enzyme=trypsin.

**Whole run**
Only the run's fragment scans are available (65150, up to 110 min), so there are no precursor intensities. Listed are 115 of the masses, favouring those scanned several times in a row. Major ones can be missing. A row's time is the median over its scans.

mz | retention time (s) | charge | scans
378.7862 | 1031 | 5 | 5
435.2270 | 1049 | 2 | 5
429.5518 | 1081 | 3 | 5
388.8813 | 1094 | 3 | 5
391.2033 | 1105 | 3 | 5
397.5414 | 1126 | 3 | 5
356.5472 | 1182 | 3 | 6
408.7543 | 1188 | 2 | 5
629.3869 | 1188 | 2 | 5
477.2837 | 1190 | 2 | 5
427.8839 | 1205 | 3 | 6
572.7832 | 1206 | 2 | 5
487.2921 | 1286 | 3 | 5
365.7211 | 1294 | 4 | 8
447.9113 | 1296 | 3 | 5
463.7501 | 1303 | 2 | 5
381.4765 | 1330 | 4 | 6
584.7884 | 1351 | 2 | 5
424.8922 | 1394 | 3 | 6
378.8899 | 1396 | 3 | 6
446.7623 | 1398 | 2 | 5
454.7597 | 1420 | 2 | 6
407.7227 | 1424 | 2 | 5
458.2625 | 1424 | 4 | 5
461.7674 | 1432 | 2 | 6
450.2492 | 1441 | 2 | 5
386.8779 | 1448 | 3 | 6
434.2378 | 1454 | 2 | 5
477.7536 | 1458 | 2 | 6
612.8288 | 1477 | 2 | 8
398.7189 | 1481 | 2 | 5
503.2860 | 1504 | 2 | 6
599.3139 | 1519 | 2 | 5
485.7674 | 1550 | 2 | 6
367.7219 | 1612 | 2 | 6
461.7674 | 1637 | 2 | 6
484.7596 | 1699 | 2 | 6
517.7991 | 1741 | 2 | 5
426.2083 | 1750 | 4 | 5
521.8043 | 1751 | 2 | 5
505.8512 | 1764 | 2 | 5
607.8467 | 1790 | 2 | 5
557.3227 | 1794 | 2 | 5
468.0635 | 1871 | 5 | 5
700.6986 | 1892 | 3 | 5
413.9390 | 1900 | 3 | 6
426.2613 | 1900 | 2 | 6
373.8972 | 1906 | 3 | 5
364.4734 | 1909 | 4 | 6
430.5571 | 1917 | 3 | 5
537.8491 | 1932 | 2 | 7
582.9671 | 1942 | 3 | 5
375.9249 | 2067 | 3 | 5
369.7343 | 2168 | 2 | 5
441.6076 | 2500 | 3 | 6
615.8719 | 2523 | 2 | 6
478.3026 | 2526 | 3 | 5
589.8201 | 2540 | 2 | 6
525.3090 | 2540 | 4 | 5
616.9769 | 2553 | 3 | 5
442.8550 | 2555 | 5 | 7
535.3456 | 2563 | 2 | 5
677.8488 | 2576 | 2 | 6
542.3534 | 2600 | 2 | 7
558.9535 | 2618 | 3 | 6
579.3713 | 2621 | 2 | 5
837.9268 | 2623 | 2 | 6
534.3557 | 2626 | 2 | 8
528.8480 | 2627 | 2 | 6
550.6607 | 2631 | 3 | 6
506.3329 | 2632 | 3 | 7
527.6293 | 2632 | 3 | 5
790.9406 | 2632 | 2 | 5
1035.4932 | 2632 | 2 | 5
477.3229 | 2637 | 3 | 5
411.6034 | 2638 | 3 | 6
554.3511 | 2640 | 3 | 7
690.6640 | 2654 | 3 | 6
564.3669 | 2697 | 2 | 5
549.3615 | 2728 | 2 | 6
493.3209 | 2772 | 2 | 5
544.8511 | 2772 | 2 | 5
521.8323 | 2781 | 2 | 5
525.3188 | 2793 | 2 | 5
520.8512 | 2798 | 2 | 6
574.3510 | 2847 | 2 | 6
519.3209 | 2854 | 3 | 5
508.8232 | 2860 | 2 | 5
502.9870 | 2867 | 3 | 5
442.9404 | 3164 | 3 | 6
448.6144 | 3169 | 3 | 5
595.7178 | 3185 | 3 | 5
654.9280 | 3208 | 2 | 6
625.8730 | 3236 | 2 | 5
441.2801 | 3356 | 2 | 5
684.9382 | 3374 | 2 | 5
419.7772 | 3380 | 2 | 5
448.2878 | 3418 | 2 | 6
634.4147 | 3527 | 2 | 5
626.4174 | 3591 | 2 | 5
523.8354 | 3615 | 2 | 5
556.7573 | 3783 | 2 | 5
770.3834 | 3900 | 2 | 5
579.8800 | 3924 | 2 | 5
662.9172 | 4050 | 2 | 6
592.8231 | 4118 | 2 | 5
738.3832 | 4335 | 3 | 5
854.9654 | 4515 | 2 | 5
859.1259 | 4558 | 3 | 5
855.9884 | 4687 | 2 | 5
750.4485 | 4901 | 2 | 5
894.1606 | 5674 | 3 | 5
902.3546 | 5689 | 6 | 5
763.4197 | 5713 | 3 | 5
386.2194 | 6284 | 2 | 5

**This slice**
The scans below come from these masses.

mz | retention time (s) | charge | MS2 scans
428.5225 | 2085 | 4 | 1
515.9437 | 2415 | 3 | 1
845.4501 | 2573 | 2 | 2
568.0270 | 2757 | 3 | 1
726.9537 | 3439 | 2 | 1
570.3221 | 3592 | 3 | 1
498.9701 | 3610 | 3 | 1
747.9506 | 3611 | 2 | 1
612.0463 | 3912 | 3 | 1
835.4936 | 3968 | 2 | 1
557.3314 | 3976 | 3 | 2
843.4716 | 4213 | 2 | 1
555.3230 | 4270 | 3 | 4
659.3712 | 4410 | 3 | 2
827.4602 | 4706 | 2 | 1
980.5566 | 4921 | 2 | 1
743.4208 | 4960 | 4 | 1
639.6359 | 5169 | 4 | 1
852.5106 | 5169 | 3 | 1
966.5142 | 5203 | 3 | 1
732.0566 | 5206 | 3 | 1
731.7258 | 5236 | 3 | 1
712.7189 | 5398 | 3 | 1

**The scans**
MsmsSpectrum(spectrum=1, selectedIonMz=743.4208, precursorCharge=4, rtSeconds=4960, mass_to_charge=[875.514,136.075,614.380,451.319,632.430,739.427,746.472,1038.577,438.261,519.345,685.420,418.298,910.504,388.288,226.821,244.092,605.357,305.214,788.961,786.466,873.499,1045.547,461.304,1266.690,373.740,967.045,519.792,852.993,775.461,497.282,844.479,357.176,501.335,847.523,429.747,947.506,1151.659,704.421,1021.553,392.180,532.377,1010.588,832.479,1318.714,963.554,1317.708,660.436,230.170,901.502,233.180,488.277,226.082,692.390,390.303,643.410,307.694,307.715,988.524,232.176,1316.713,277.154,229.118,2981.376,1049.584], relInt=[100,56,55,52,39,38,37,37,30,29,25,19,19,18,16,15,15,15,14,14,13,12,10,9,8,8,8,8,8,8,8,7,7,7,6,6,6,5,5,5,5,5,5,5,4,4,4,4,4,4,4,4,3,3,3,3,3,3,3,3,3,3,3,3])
Assignments:
451.32: y1 +K(+304.21)
614.38: y2 +Y
307.69: y2++
685.42: y3 +A
786.47: y4 +T
873.50: y5 +S
988.52: y6 +D
1045.55: y7 +G
739.43: y8++ +K(+304.21)
788.96: y9++ +V
852.99: y10++ +Q
910.50: y11++ +D
967.05: y12++ +L
418.30: b1 +(+304.21)-L
519.35: b2 +T
632.43: b3 +L
746.47: b4 +N
875.51: b5 +E
1038.58: b6 +Y
1151.66: b7 +L
1266.69: b8 +D
963.55: b11++ +QVK(+304.21)
1049.58: b13++ +GD
844.48: y10-NH3++
901.50: y11-H2O++
501.34: b2-H2O
1021.55: b6-NH3
390.30: a1
847.52: a5
1010.59: a6
226.08: internal-NE-H2O
229.12: internal-LD
244.09: internal-NE
277.15: internal-YL
357.18: internal-LNE
392.18: internal-YLD
532.38: internal-VK(+304.21)
605.36: internal-K(+304.21)GD
660.44: internal-QVK(+304.21)
692.39: internal-K(+304.21)GDS
704.42: internal-VK(+304.21)GD
775.46: internal-DQVK(+304.21)
136.08: imm(Y)
305.21: whole tag
Leading candidate: (+304.21)-LTLNEYLDQVK(+304.21)GDSTAYK(+304.21)
Assignment confidence: confident

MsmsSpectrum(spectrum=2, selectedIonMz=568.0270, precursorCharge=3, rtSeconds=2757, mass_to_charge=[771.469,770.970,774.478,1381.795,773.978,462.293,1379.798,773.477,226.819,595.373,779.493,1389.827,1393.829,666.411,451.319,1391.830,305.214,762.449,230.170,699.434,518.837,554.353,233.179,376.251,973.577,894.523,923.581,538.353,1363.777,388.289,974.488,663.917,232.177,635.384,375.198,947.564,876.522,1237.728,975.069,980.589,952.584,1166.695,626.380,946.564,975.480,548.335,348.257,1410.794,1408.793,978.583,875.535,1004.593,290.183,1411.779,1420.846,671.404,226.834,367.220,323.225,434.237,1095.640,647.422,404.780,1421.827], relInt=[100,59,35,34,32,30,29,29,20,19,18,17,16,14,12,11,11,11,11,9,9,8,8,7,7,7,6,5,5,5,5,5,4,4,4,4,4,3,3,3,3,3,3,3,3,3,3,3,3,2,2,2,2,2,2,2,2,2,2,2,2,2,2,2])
Assignments:
451.32: y1 +K(+304.21)
538.35: y2 +S
595.37: y3 +G
666.41: y4 +A
779.49: y5 +L
894.52: y6 +D
663.92: y7++ +K(+304.21)
376.25: b1 +(+304.21)-A
404.78: b2++ +K(+304.21)
923.58: b3 +D
462.29: b3++
518.84: b4++ +L
554.35: b5++ +A
626.38: b7++ +GS
348.26: a1
305.21: whole tag
Leading candidate: (+304.21)-AK(+304.21)DLAGSK(+304.21)
Assignment confidence: confident

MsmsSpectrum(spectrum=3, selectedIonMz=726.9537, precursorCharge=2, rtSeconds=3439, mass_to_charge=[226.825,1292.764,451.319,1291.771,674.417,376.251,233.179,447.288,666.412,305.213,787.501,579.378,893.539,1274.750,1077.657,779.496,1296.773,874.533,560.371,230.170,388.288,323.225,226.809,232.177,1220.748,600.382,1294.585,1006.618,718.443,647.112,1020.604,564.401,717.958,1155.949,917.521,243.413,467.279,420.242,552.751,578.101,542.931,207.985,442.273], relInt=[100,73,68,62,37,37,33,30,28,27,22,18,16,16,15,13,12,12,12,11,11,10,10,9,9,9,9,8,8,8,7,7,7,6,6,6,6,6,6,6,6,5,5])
Assignments:
451.32: y1 +K(+304.21)
579.38: y2 +Q
666.41: y3 +S
779.50: y4 +L
893.54: y5 +N
1006.62: y6 +L
1077.66: y7 +A
376.25: b1 +(+304.21)-A
447.29: b2 +A
560.37: b3 +L
674.42: b4 +N
787.50: b5 +L
874.53: b6 +S
717.96: p-H2O++
718.44: p-NH3++
305.21: whole tag
Leading candidate: (+304.21)-AALNLSQK(+304.21)
Assignment confidence: confident

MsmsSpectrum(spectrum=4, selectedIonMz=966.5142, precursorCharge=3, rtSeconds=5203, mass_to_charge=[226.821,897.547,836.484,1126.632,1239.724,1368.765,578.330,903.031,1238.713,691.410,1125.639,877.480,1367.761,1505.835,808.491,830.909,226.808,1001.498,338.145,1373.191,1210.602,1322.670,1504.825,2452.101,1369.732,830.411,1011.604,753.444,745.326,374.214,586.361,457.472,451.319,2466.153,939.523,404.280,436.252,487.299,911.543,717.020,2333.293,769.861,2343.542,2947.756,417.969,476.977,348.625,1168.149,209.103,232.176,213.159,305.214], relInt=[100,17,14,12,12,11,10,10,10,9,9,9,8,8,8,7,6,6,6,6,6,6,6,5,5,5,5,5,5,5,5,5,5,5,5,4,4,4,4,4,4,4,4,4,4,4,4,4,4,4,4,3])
Assignments:
374.21: y3 +QAR
487.30: y4 +I
586.36: y5 +V
897.55: y8 +PLT
1011.60: y9 +N
1125.64: y10 +N
1238.71: y11 +I
1367.76: y12 +E
1504.83: y13 +H
436.25: b1 +(+304.21)-M
578.33: b3 +AA
691.41: b4 +L
877.48: b6 +GE
1322.67: b11
830.41: b14++ +AHE
338.15: internal-AHE
305.21: whole tag
830.91: b14++ isotope
1239.72: y11 isotope
1368.77: y12 isotope
1505.84: y13 isotope
Leading candidate: (+304.21)-MAALGEMSGGIAHEINNPLTVIQAR
Assignment confidence: confident

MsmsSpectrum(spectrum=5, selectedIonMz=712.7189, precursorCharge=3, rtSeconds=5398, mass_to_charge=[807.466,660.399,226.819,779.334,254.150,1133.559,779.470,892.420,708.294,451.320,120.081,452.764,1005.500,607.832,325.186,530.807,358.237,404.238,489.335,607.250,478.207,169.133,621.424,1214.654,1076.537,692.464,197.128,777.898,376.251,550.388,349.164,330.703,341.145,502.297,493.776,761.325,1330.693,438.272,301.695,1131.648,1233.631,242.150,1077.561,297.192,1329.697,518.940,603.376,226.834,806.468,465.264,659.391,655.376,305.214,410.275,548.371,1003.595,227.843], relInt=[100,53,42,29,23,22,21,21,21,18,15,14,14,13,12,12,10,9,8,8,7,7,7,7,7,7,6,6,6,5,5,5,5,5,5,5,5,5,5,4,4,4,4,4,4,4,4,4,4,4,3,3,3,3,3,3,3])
Assignments:
349.16: y3 +CAR
478.21: y4 +E
607.25: y5 +E
708.29: y6 +T
779.33: y7 +A
892.42: y8 +L
1005.50: y9 +L
1076.54: y10 +A
1133.56: y11 +G
376.25: b1 +(+304.21)-A
489.34: b2 +L
603.38: b4 +GG
660.40: b5 +G
807.47: b6 +F
1003.60: b8 +PV
1131.65: b10 +GA
761.33: y7-H2O
779.47: a6
169.13: internal-PV-CO
197.13: internal-PV
242.15: internal-GAL
254.15: internal-PVG
325.19: internal-PVGA
438.27: internal-PVGAL
120.08: imm(F)
305.21: whole tag
Leading candidate: (+304.21)-ALGGGFPVGALLATEECAR
Assignment confidence: confident

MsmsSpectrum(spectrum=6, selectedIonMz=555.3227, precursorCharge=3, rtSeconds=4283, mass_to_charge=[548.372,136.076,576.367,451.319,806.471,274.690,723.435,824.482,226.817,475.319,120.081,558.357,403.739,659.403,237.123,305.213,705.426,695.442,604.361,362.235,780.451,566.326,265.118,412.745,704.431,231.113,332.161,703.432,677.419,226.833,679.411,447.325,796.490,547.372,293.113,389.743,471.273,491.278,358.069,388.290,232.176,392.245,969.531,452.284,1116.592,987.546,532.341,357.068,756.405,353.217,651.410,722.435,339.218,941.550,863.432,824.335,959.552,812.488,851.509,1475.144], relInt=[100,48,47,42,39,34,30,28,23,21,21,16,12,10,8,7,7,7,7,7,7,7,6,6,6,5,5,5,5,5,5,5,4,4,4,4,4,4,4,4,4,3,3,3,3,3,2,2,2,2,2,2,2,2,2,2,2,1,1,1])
Assignments:
451.32: y1 +K(+304.21)
548.37: y2 +P
274.69: y2++
677.42: y3 +E
362.24: b1 +(+304.21)-G
475.32: b2 +L
576.37: b3 +T
723.44: b4 +F
824.48: b5 +T
987.55: b6 +Y
1116.59: b7 +E
659.40: y3-H2O
558.36: b3-H2O
705.43: b4-H2O
806.47: b5-H2O
969.53: b6-H2O
447.33: a2
695.44: a4
796.49: a5
959.55: a6
237.12: internal-TY-CO
265.12: internal-TY
293.11: internal-YE
120.08: imm(F)
136.08: imm(Y)
305.21: whole tag
Leading candidate: (+304.21)-GLTFTYEPK(+304.21)
Assignment confidence: confident

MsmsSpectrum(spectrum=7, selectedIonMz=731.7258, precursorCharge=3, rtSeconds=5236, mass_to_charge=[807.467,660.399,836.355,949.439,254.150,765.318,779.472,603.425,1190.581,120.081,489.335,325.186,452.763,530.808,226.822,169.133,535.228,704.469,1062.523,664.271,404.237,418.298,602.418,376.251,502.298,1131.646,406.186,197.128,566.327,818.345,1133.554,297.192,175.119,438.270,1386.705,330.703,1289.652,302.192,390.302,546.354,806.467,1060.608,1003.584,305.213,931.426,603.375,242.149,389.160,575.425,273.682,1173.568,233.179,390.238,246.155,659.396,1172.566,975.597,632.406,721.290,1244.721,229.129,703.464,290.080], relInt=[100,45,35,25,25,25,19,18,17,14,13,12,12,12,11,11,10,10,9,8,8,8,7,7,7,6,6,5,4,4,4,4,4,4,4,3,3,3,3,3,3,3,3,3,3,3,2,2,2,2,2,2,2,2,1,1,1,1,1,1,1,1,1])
Relative to scan 5, the neutral mass is about 57.02 Da heavier. The peaks in common include scan 5's b1, b2, b4, b5, b6, b8 and b10. Shifted by that mass: scan 5's y3 to 406.19, y4 to 535.23, y5 to 664.27, y6 to 765.32, y7 to 836.36.
Assignments:
175.12: y1 +R
246.16: y2 +A
406.19: y3 +C(+57.02)
535.23: y4 +E
664.27: y5 +E
765.32: y6 +T
836.36: y7 +A
949.44: y8 +L
1062.52: y9 +L
1133.55: y10 +A
1190.58: y11 +G
1289.65: y12 +V
1386.71: y13 +P
376.25: b1 +(+304.21)-A
489.34: b2 +L
546.35: b3 +G
603.38: b4 +G
660.40: b5 +G
807.47: b6 +F
1003.58: b8 +PV
1060.61: b9 +G
1131.65: b10 +A
1244.72: b11 +L
229.13: y2-NH3
389.16: y3-NH3
818.35: y7-H2O
931.43: y8-H2O
1172.57: y11-H2O
632.41: a5
779.47: a6
975.60: a8
169.13: internal-PV-CO
197.13: internal-PV
242.15: internal-GAL
254.15: internal-PVG
290.08: internal-EC(+57.02)
325.19: internal-PVGA
438.27: internal-PVGAL
120.08: imm(F)
305.21: whole tag
1173.57: y11-H2O isotope
Leading candidate: (+304.21)-ALGGGFPVGALLATEEC(+57.02)AR
Assignment confidence: confident

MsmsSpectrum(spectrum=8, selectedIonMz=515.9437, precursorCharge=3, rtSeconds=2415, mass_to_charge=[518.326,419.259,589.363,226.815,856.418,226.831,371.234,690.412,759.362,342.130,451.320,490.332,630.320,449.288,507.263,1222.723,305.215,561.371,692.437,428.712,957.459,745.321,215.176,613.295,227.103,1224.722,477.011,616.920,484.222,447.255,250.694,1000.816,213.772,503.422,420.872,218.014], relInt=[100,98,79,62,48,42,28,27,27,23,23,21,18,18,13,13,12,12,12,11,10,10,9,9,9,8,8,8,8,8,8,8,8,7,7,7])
Assignments:
630.32: y6
759.36: y7 +E
856.42: y8 +P
428.71: y8++
957.46: y9 +T
419.26: b1 +(+304.21)-N
518.33: b2 +V
589.36: b3 +A
690.41: b4 +T
613.30: y6-NH3
490.33: a2
561.37: a3
227.10: internal-PE
342.13: internal-PED
305.22: whole tag
Leading candidate: (+304.21)-NVATPEDPATAR
Assignment confidence: confident

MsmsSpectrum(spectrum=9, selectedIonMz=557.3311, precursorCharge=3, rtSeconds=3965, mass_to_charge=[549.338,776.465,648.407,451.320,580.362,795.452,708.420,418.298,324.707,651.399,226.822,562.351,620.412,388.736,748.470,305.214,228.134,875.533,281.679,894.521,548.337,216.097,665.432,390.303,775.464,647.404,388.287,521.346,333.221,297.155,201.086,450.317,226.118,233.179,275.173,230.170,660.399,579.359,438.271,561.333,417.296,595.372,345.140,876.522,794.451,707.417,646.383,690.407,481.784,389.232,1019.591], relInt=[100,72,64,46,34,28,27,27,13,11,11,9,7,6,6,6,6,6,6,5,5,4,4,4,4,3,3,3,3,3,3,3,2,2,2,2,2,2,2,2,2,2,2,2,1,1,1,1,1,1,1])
Assignments:
451.32: y1 +K(+304.21)
580.36: y2 +E
651.40: y3 +A
708.42: y4 +G
795.45: y5 +S
894.52: y6 +V
561.33: y8++ +VQ
418.30: b1 +(+304.21)-L
549.34: b2 +M
648.41: b3 +V
776.47: b4 +Q
875.53: b5 +V
1019.59: b7 +SG
562.35: y2-H2O
281.68: y2-H2O++
690.41: y4-H2O
390.30: a1
521.35: a2
620.41: a3
748.47: a4
201.09: internal-AE
216.10: internal-SGA
228.13: internal-VQ
345.14: internal-SGAE
305.21: whole tag
Leading candidate: (+304.21)-LMVQVSGAEK(+304.21)
Assignment confidence: confident

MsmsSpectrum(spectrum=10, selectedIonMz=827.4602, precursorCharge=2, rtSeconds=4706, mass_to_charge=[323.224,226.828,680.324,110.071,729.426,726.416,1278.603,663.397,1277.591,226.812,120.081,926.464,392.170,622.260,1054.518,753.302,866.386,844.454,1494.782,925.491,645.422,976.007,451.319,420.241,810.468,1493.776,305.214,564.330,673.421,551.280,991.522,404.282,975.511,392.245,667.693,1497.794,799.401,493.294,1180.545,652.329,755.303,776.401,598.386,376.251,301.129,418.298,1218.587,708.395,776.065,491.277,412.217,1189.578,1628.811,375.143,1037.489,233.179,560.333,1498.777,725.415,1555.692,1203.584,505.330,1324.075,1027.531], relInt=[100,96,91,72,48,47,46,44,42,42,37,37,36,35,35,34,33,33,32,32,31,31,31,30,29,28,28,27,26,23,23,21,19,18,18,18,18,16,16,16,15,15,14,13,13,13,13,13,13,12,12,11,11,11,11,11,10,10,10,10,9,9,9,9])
Assignments:
451.32: y1 +K(+304.21)
598.39: y2 +F
729.43: y3 +M
844.45: y4 +N(+0.98)
991.52: y5 +F
392.25: b1 +(+304.21)-S
493.29: b2 +T
564.33: b3 +A
663.40: b4 +V
810.47: b5 +F
925.49: b6 +N(+0.98)
120.08: imm(F)
305.21: whole tag
Leading candidate: (+304.21)-STAVFN(+0.98)MFK(+304.21)
Assignment confidence: confident

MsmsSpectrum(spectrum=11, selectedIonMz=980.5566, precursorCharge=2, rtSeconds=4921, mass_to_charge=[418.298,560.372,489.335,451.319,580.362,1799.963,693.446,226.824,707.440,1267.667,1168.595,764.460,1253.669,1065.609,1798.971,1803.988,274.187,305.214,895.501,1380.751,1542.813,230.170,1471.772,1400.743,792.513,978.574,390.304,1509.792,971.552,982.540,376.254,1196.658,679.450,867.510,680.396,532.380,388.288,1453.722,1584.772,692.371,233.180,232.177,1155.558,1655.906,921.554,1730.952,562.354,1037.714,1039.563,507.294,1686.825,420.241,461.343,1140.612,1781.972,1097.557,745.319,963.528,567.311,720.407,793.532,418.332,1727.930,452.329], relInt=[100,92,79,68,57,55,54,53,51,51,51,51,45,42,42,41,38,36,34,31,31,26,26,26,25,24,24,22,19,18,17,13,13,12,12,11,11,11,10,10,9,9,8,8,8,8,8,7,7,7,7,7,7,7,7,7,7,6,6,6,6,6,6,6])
Assignments:
451.32: y1 +K(+304.21)
580.36: y2 +E
693.45: y3 +I
792.51: y4 +V
921.55: y5 +E
978.57: y6 +G
1065.61: y7 +S
1196.66: y8 +M
1253.67: y9 +G
1400.74: y10 +F
1471.77: y11 +A
1542.81: y12 +A
418.30: b1 +(+304.21)-L
489.34: b2 +A
560.37: b3 +A
707.44: b4 +F
764.46: b5 +G
895.50: b6 +M
982.54: b7 +S
1039.56: b8 +G
1168.60: b9 +E
1267.67: b10 +V
1380.75: b11 +I
1509.79: b12 +E
562.35: y2-H2O
390.30: a1
461.34: a2
532.38: a3
679.45: a4
867.51: a6
971.55: p-H2O++
305.21: whole tag
Leading candidate: (+304.21)-LAAFGMSGEVIEK(+304.21)
Assignment confidence: confident

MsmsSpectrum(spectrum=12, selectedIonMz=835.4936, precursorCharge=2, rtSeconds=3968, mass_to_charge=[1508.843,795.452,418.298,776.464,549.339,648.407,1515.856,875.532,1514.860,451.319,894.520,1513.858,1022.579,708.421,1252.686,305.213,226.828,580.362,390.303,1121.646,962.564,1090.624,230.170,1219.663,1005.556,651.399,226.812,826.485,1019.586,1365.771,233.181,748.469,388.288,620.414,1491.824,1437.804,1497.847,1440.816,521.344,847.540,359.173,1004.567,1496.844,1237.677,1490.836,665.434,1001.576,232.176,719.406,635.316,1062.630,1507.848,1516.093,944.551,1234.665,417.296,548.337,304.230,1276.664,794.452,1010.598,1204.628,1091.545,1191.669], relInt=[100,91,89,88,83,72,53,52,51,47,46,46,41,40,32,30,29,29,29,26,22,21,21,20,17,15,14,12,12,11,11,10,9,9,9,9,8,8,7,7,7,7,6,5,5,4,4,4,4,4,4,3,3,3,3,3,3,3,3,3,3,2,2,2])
Same neutral mass as scan 9, in a different charge state and at about the same time. The peaks in common include that scan's b5, b7, y1, y2, y3, y4, y5 and y6.
Assignments:
451.32: y1 +K(+304.21)
580.36: y2 +E
651.40: y3 +A
708.42: y4 +G
795.45: y5 +S
894.52: y6 +V
1022.58: y7 +Q
1121.65: y8 +V
1252.69: y9 +M
418.30: b1 +(+304.21)-L
549.34: b2 +M
648.41: b3 +V
776.46: b4 +Q
875.53: b5 +V
962.56: b6 +S
1019.59: b7 +G
1090.62: b8 +A
1219.66: b9 +E
1004.57: y7-H2O
1005.56: y7-NH3
1234.67: y9-H2O
944.55: b6-H2O
1001.58: b7-H2O
390.30: a1
521.34: a2
620.41: a3
748.47: a4
847.54: a5
1062.63: a8
1191.67: a9
826.49: p-H2O++
359.17: internal-MVQ
305.21: whole tag
Leading candidate: (+304.21)-LMVQVSGAEK(+304.21)
Assignment confidence: confident

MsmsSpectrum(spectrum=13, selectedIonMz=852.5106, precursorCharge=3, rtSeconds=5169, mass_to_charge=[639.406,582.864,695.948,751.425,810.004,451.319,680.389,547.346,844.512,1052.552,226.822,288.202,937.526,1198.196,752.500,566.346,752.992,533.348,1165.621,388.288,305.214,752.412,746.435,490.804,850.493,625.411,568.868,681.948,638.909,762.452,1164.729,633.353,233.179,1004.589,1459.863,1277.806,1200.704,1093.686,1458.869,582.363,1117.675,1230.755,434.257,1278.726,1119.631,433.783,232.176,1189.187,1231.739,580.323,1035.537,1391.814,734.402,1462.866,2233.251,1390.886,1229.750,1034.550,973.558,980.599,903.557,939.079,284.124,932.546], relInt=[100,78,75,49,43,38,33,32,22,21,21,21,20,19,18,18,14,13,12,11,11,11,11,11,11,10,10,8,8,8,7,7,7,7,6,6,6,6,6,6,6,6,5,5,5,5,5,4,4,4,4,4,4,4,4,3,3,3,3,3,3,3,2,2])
Assignments:
451.32: y1 +K(+304.21)
566.35: y2 +D
680.39: y3 +N
751.43: y4 +A
850.49: y5 +V
937.53: y6 +S
1052.55: y7 +D
1278.73: y9 +LL
1391.81: y10 +L
434.26: b1 +(+304.21)-E
433.78: b2++ +K(+304.21)
980.60: b3 +N
490.80: b3++
1093.69: b4 +L
547.35: b4++
1164.73: b5 +A
582.86: b5++
1277.81: b6 +L
639.41: b6++
1390.89: b7 +L
695.95: b7++
810.00: b9++ +LD
734.40: y4-NH3
1034.55: y7-H2O
844.51: b10-H2O++
305.21: whole tag
Leading candidate: (+304.21)-EK(+304.21)NLALLLDSVANDK(+304.21)
Assignment confidence: confident

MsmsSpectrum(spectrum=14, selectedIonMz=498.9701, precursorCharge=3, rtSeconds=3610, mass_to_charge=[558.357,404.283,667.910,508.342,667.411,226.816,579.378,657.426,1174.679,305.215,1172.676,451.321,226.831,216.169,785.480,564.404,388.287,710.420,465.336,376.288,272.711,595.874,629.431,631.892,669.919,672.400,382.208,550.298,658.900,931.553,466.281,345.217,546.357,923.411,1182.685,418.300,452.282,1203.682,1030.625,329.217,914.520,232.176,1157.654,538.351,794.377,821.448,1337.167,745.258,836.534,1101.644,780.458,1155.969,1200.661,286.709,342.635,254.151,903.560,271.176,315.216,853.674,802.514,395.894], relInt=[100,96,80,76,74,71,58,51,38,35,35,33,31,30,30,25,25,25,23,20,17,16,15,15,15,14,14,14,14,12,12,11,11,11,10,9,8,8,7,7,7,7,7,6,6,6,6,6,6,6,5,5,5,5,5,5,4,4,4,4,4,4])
Assignments:
451.32: y1 +K(+304.21)
508.34: y2 +G
579.38: y3 +A
710.42: y4 +M
404.28: b1 +(+304.21)-V
558.36: b3 +PG
657.43: b4 +V
785.48: b5 +Q
821.45: y5-NH3
376.29: a1
629.43: a4
254.15: internal-PGV
382.21: internal-PGVQ
305.22: whole tag
Leading candidate: (+304.21)-VPGVQMAGK(+304.21)
Assignment confidence: confident

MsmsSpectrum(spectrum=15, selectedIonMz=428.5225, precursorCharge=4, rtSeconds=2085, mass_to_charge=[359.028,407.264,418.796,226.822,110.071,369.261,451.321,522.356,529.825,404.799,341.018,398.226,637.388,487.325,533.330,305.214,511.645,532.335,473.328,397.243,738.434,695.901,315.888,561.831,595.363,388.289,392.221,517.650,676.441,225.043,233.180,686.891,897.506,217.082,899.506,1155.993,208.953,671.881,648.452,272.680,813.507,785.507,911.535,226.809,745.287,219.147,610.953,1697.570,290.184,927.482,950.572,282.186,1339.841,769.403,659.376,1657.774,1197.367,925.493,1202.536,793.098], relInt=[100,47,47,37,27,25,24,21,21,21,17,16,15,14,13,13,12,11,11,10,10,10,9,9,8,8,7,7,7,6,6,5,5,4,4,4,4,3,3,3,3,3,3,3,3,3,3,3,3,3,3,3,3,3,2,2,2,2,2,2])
Assignments:
451.32: y1 +K(+304.21)
522.36: y2 +A
637.39: y3 +D
738.43: y4 +T
369.26: b1++ +(+304.21)-K(+304.21)
418.80: b2++ +V
487.33: b3++ +H
595.36: b5++ +TD
397.24: b5+++
110.07: imm(H)
305.21: whole tag
Leading candidate: (+304.21)-K(+304.21)VHTDAK(+304.21)
Assignment confidence: confident

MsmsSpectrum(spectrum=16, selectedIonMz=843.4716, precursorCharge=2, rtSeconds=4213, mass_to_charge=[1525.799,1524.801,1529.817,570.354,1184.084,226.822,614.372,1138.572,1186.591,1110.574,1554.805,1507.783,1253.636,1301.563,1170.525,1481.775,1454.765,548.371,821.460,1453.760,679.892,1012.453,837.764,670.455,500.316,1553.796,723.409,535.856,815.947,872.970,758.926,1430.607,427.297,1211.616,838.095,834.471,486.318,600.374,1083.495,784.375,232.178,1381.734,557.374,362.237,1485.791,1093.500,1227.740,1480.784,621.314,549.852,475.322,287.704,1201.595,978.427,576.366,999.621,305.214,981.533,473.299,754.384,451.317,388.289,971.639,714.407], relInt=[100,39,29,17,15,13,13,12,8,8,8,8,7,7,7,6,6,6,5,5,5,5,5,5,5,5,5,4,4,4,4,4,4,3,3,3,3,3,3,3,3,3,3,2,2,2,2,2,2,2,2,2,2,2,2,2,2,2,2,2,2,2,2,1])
Assignments:
451.32: y1 +K(+304.21)
548.37: y2 +P
1110.57: y6
1211.62: y7 +T
362.24: b1 +(+304.21)-G
475.32: b2 +L
576.37: b3 +T
1138.57: b7
834.47: p-H2O++
305.21: whole tag
Leading candidate: (+304.21)-GLTFTYEPK(+304.21), carrying a sodium ion in place of a proton (+21.982 Da) at an undetermined site
Assignment confidence: possible

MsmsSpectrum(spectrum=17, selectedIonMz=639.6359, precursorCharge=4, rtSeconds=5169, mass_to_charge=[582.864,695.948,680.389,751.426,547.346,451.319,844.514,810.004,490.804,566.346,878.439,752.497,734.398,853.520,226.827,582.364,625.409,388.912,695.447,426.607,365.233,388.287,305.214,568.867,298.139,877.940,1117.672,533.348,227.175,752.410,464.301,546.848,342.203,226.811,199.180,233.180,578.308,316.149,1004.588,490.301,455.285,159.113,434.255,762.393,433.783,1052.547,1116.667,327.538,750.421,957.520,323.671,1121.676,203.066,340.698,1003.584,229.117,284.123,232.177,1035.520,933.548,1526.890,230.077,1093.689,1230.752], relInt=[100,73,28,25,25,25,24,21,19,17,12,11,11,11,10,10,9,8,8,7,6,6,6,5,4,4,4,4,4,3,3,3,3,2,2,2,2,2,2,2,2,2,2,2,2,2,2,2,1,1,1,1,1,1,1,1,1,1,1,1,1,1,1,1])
The same neutral mass as scan 13, at another charge and at about the same time. Shared peaks include that scan's b5++, b7++, b9++, y1, y2, y3, y4 and y7.
Assignments:
451.32: y1 +K(+304.21)
566.35: y2 +D
680.39: y3 +N
340.70: y3++
751.43: y4 +A
1052.55: y7 +DSV
434.26: b1 +(+304.21)-E
433.78: b2++ +K(+304.21)
490.80: b3++ +N
1093.69: b4 +L
547.35: b4++
582.86: b5++ +A
695.95: b7++ +LL
752.50: b8++ +L
810.00: b9++ +D
853.52: b10++ +S
734.40: y4-NH3
1035.52: y7-NH3
844.51: b10-H2O++
199.18: internal-LL-CO
203.07: internal-DS
227.18: internal-LL
229.12: internal-LD
230.08: internal-ND
298.14: internal-LDS-H2O
316.15: internal-LDS
342.20: internal-LLD
455.29: internal-LLLD
305.21: whole tag
Leading candidate: (+304.21)-EK(+304.21)NLALLLDSVANDK(+304.21)
Assignment confidence: confident

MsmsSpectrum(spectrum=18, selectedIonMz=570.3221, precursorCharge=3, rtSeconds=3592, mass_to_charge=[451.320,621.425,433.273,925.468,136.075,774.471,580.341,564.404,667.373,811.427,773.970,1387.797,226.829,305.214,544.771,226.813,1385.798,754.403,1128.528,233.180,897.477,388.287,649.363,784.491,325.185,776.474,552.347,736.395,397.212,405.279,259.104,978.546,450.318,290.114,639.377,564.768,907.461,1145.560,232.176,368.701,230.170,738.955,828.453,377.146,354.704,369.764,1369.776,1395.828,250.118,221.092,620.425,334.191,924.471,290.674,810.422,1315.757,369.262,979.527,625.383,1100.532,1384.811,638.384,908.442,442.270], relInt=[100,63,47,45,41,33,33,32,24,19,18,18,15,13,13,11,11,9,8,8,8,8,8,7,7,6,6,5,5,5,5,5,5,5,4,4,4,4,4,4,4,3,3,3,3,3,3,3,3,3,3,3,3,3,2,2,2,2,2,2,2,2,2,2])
Assignments:
451.32: y1 +K(+304.21)
564.40: y2 +L
621.43: y3 +G
784.49: y4 +Y
433.27: b1 +(+304.21)-Q
580.34: b2 +F
667.37: b3 +S
754.40: b4 +S
811.43: b5 +G
925.47: b6 +N
1145.56: b8 +YG
649.36: b3-H2O
736.40: b4-H2O
907.46: b6-H2O
908.44: b6-NH3
1128.53: b8-NH3
405.28: a1
552.35: a2
639.38: a3
897.48: a6
221.09: internal-YG
259.10: internal-SGN
136.08: imm(Y)
305.21: whole tag
Leading candidate: (+304.21)-QFSSGNYGLK(+304.21)
Assignment confidence: confident

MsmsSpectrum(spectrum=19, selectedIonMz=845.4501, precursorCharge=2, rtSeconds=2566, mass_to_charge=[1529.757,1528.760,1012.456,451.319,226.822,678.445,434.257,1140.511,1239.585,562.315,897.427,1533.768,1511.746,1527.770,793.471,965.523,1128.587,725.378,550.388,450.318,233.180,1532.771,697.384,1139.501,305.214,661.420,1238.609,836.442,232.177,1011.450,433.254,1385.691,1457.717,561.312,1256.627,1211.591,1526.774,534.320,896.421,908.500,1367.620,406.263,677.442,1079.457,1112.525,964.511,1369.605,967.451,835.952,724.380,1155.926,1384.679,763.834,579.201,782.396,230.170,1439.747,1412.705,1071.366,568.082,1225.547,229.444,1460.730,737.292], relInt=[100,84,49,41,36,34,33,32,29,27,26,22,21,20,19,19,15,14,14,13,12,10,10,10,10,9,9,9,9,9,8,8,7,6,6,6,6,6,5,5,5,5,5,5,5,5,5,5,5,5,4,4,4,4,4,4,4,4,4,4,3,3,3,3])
Assignments:
451.32: y1 +K(+304.21)
550.39: y2 +V
678.45: y3 +Q
793.47: y4 +D
908.50: y5 +D
965.52: y6 +G
1128.59: y7 +Y
434.26: b1 +(+304.21)-E
562.32: b2 +Q
725.38: b3 +Y
782.40: b4 +G
897.43: b5 +D
1012.46: b6 +D
1140.51: b7 +Q
1239.59: b8 +V
661.42: y3-NH3
406.26: a1
534.32: a2
697.38: a3
1211.59: a8
836.44: p-H2O++
305.21: whole tag
Leading candidate: (+304.21)-EQYGDDQVK(+304.21)
Assignment confidence: confident

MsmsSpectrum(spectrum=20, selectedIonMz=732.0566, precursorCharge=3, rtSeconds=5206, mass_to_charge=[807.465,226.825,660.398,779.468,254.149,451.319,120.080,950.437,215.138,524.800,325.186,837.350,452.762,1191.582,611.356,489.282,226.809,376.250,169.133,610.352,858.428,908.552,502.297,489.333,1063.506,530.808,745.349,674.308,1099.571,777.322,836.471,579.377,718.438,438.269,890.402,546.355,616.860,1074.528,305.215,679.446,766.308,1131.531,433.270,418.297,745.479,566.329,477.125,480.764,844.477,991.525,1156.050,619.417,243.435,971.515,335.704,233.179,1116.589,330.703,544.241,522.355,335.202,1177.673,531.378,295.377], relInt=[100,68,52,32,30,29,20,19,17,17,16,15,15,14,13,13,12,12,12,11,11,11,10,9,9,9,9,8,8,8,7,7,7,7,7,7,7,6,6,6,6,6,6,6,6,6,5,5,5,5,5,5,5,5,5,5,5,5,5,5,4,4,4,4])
Assignments: none made
Leading candidate: unassigned

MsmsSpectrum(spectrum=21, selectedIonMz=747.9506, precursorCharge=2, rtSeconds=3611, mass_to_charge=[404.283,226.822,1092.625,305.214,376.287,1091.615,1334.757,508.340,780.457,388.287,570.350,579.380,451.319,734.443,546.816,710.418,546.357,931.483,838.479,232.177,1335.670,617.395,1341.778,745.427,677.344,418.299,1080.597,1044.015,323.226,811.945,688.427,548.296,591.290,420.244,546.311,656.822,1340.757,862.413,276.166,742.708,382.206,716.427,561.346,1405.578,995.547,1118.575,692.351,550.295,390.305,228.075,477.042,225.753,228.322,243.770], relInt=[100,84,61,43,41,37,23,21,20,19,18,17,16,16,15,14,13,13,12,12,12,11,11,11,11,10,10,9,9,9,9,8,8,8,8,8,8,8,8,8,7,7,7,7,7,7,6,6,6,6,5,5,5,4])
The same neutral mass as scan 14, at another charge and at about the same time. Shared peaks include that scan's b1, y1, y2, y3 and y4.
Assignments:
451.32: y1 +K(+304.21)
508.34: y2 +G
579.38: y3 +A
710.42: y4 +M
838.48: y5 +Q
1091.62: y8 +PGV
546.31: y8++
404.28: b1 +(+304.21)-V
376.29: a1
382.21: internal-PGVQ
305.21: whole tag
Leading candidate: (+304.21)-VPGVQMAGK(+304.21)
Assignment confidence: confident

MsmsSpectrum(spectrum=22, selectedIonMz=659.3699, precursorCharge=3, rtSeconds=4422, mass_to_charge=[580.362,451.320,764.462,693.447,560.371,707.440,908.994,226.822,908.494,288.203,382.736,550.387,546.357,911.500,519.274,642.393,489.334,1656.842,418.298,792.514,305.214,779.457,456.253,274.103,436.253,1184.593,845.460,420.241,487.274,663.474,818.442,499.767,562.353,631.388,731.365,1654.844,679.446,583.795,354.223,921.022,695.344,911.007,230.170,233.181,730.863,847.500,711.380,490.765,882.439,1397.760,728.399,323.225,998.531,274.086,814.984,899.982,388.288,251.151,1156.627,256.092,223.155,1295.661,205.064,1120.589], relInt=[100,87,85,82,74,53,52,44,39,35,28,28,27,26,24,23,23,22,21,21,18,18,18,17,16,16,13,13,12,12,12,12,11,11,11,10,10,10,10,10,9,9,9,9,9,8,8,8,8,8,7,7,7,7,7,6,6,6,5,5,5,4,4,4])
Compared with scan 11, the neutral mass is about 15.99 Da heavier. The peaks in common include scan 11's b2, b3, b4, b5, y1, y2, y3 and y4. Shifted by that mass: scan 11's b6 to 911.50, b7 to 998.53, b9 to 1184.59.
Assignments:
451.32: y1 +K(+304.21)
580.36: y2 +E
693.45: y3 +I
792.51: y4 +V
418.30: b1 +(+304.21)-L
489.33: b2 +A
560.37: b3 +A
707.44: b4 +F
764.46: b5 +G
911.50: b6 +M(+15.99)
998.53: b7 +S
1184.59: b9 +GE
562.35: y2-H2O
847.50: b6-CH4SO
1120.59: b9-CH4SO
679.45: a4
205.06: internal-GM(+15.99)
256.09: internal-SGE-H2O
274.10: internal-SGE
305.21: whole tag
Leading candidate: (+304.21)-LAAFGM(+15.99)SGEVIEK(+304.21)
Assignment confidence: confident

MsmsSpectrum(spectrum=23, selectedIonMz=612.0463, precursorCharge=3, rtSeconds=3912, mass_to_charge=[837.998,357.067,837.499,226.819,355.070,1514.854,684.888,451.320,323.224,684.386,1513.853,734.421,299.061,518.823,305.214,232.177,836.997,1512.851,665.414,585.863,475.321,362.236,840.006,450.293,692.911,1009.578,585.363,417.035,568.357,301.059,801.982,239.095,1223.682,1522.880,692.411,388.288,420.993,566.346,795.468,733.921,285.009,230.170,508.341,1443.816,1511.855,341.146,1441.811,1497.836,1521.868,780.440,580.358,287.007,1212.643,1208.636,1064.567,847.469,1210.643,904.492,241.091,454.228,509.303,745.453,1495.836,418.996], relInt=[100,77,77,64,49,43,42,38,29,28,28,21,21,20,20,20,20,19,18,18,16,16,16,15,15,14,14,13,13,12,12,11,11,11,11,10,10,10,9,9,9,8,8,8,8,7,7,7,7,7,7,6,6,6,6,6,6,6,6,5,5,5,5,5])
Assignments:
451.32: y1 +K(+304.21)
566.35: y2 +D
665.41: y3 +V
780.44: y4 +D
362.24: b1 +(+304.21)-G
509.30: b2 +F
585.36: b5++ +K(+304.21)LD
692.41: b7++ +VD
305.21: whole tag
585.86: b5++ isotope
692.91: b7++ isotope
Leading candidate: (+304.21)-GFK(+304.21)LDVDK(+304.21)
Assignment confidence: probable

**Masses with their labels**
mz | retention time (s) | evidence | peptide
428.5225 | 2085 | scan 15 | (+304.21)-K(+304.21)VHTDAK(+304.21)
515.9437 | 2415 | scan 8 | (+304.21)-NVATPEDPATAR
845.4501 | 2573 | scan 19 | (+304.21)-EQYGDDQVK(+304.21)
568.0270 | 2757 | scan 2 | (+304.21)-AK(+304.21)DLAGSK(+304.21)
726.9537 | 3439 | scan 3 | (+304.21)-AALNLSQK(+304.21)
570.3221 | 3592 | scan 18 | (+304.21)-QFSSGNYGLK(+304.21)
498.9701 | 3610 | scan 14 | (+304.21)-VPGVQMAGK(+304.21)
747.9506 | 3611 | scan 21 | (+304.21)-VPGVQMAGK(+304.21)
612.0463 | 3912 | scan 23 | (+304.21)-GFK(+304.21)LDVDK(+304.21)
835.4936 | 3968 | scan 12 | (+304.21)-LMVQVSGAEK(+304.21)
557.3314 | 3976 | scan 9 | (+304.21)-LMVQVSGAEK(+304.21)
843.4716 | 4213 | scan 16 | (+304.21)-GLTFTYEPK(+304.21) + a sodium ion in place of a proton (+21.982 Da) (site open) (only a guess)
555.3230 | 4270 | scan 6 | (+304.21)-GLTFTYEPK(+304.21)
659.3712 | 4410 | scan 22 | (+304.21)-LAAFGM(+15.99)SGEVIEK(+304.21)
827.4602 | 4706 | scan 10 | (+304.21)-STAVFN(+0.98)MFK(+304.21)
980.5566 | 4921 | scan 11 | (+304.21)-LAAFGMSGEVIEK(+304.21)
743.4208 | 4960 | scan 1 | (+304.21)-LTLNEYLDQVK(+304.21)GDSTAYK(+304.21)
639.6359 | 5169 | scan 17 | (+304.21)-EK(+304.21)NLALLLDSVANDK(+304.21)
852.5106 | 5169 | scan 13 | (+304.21)-EK(+304.21)NLALLLDSVANDK(+304.21)
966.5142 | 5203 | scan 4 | (+304.21)-MAALGEMSGGIAHEINNPLTVIQAR
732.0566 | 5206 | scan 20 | unknown
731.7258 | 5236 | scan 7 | (+304.21)-ALGGGFPVGALLATEEC(+57.02)AR
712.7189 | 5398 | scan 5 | (+304.21)-ALGGGFPVGALLATEECAR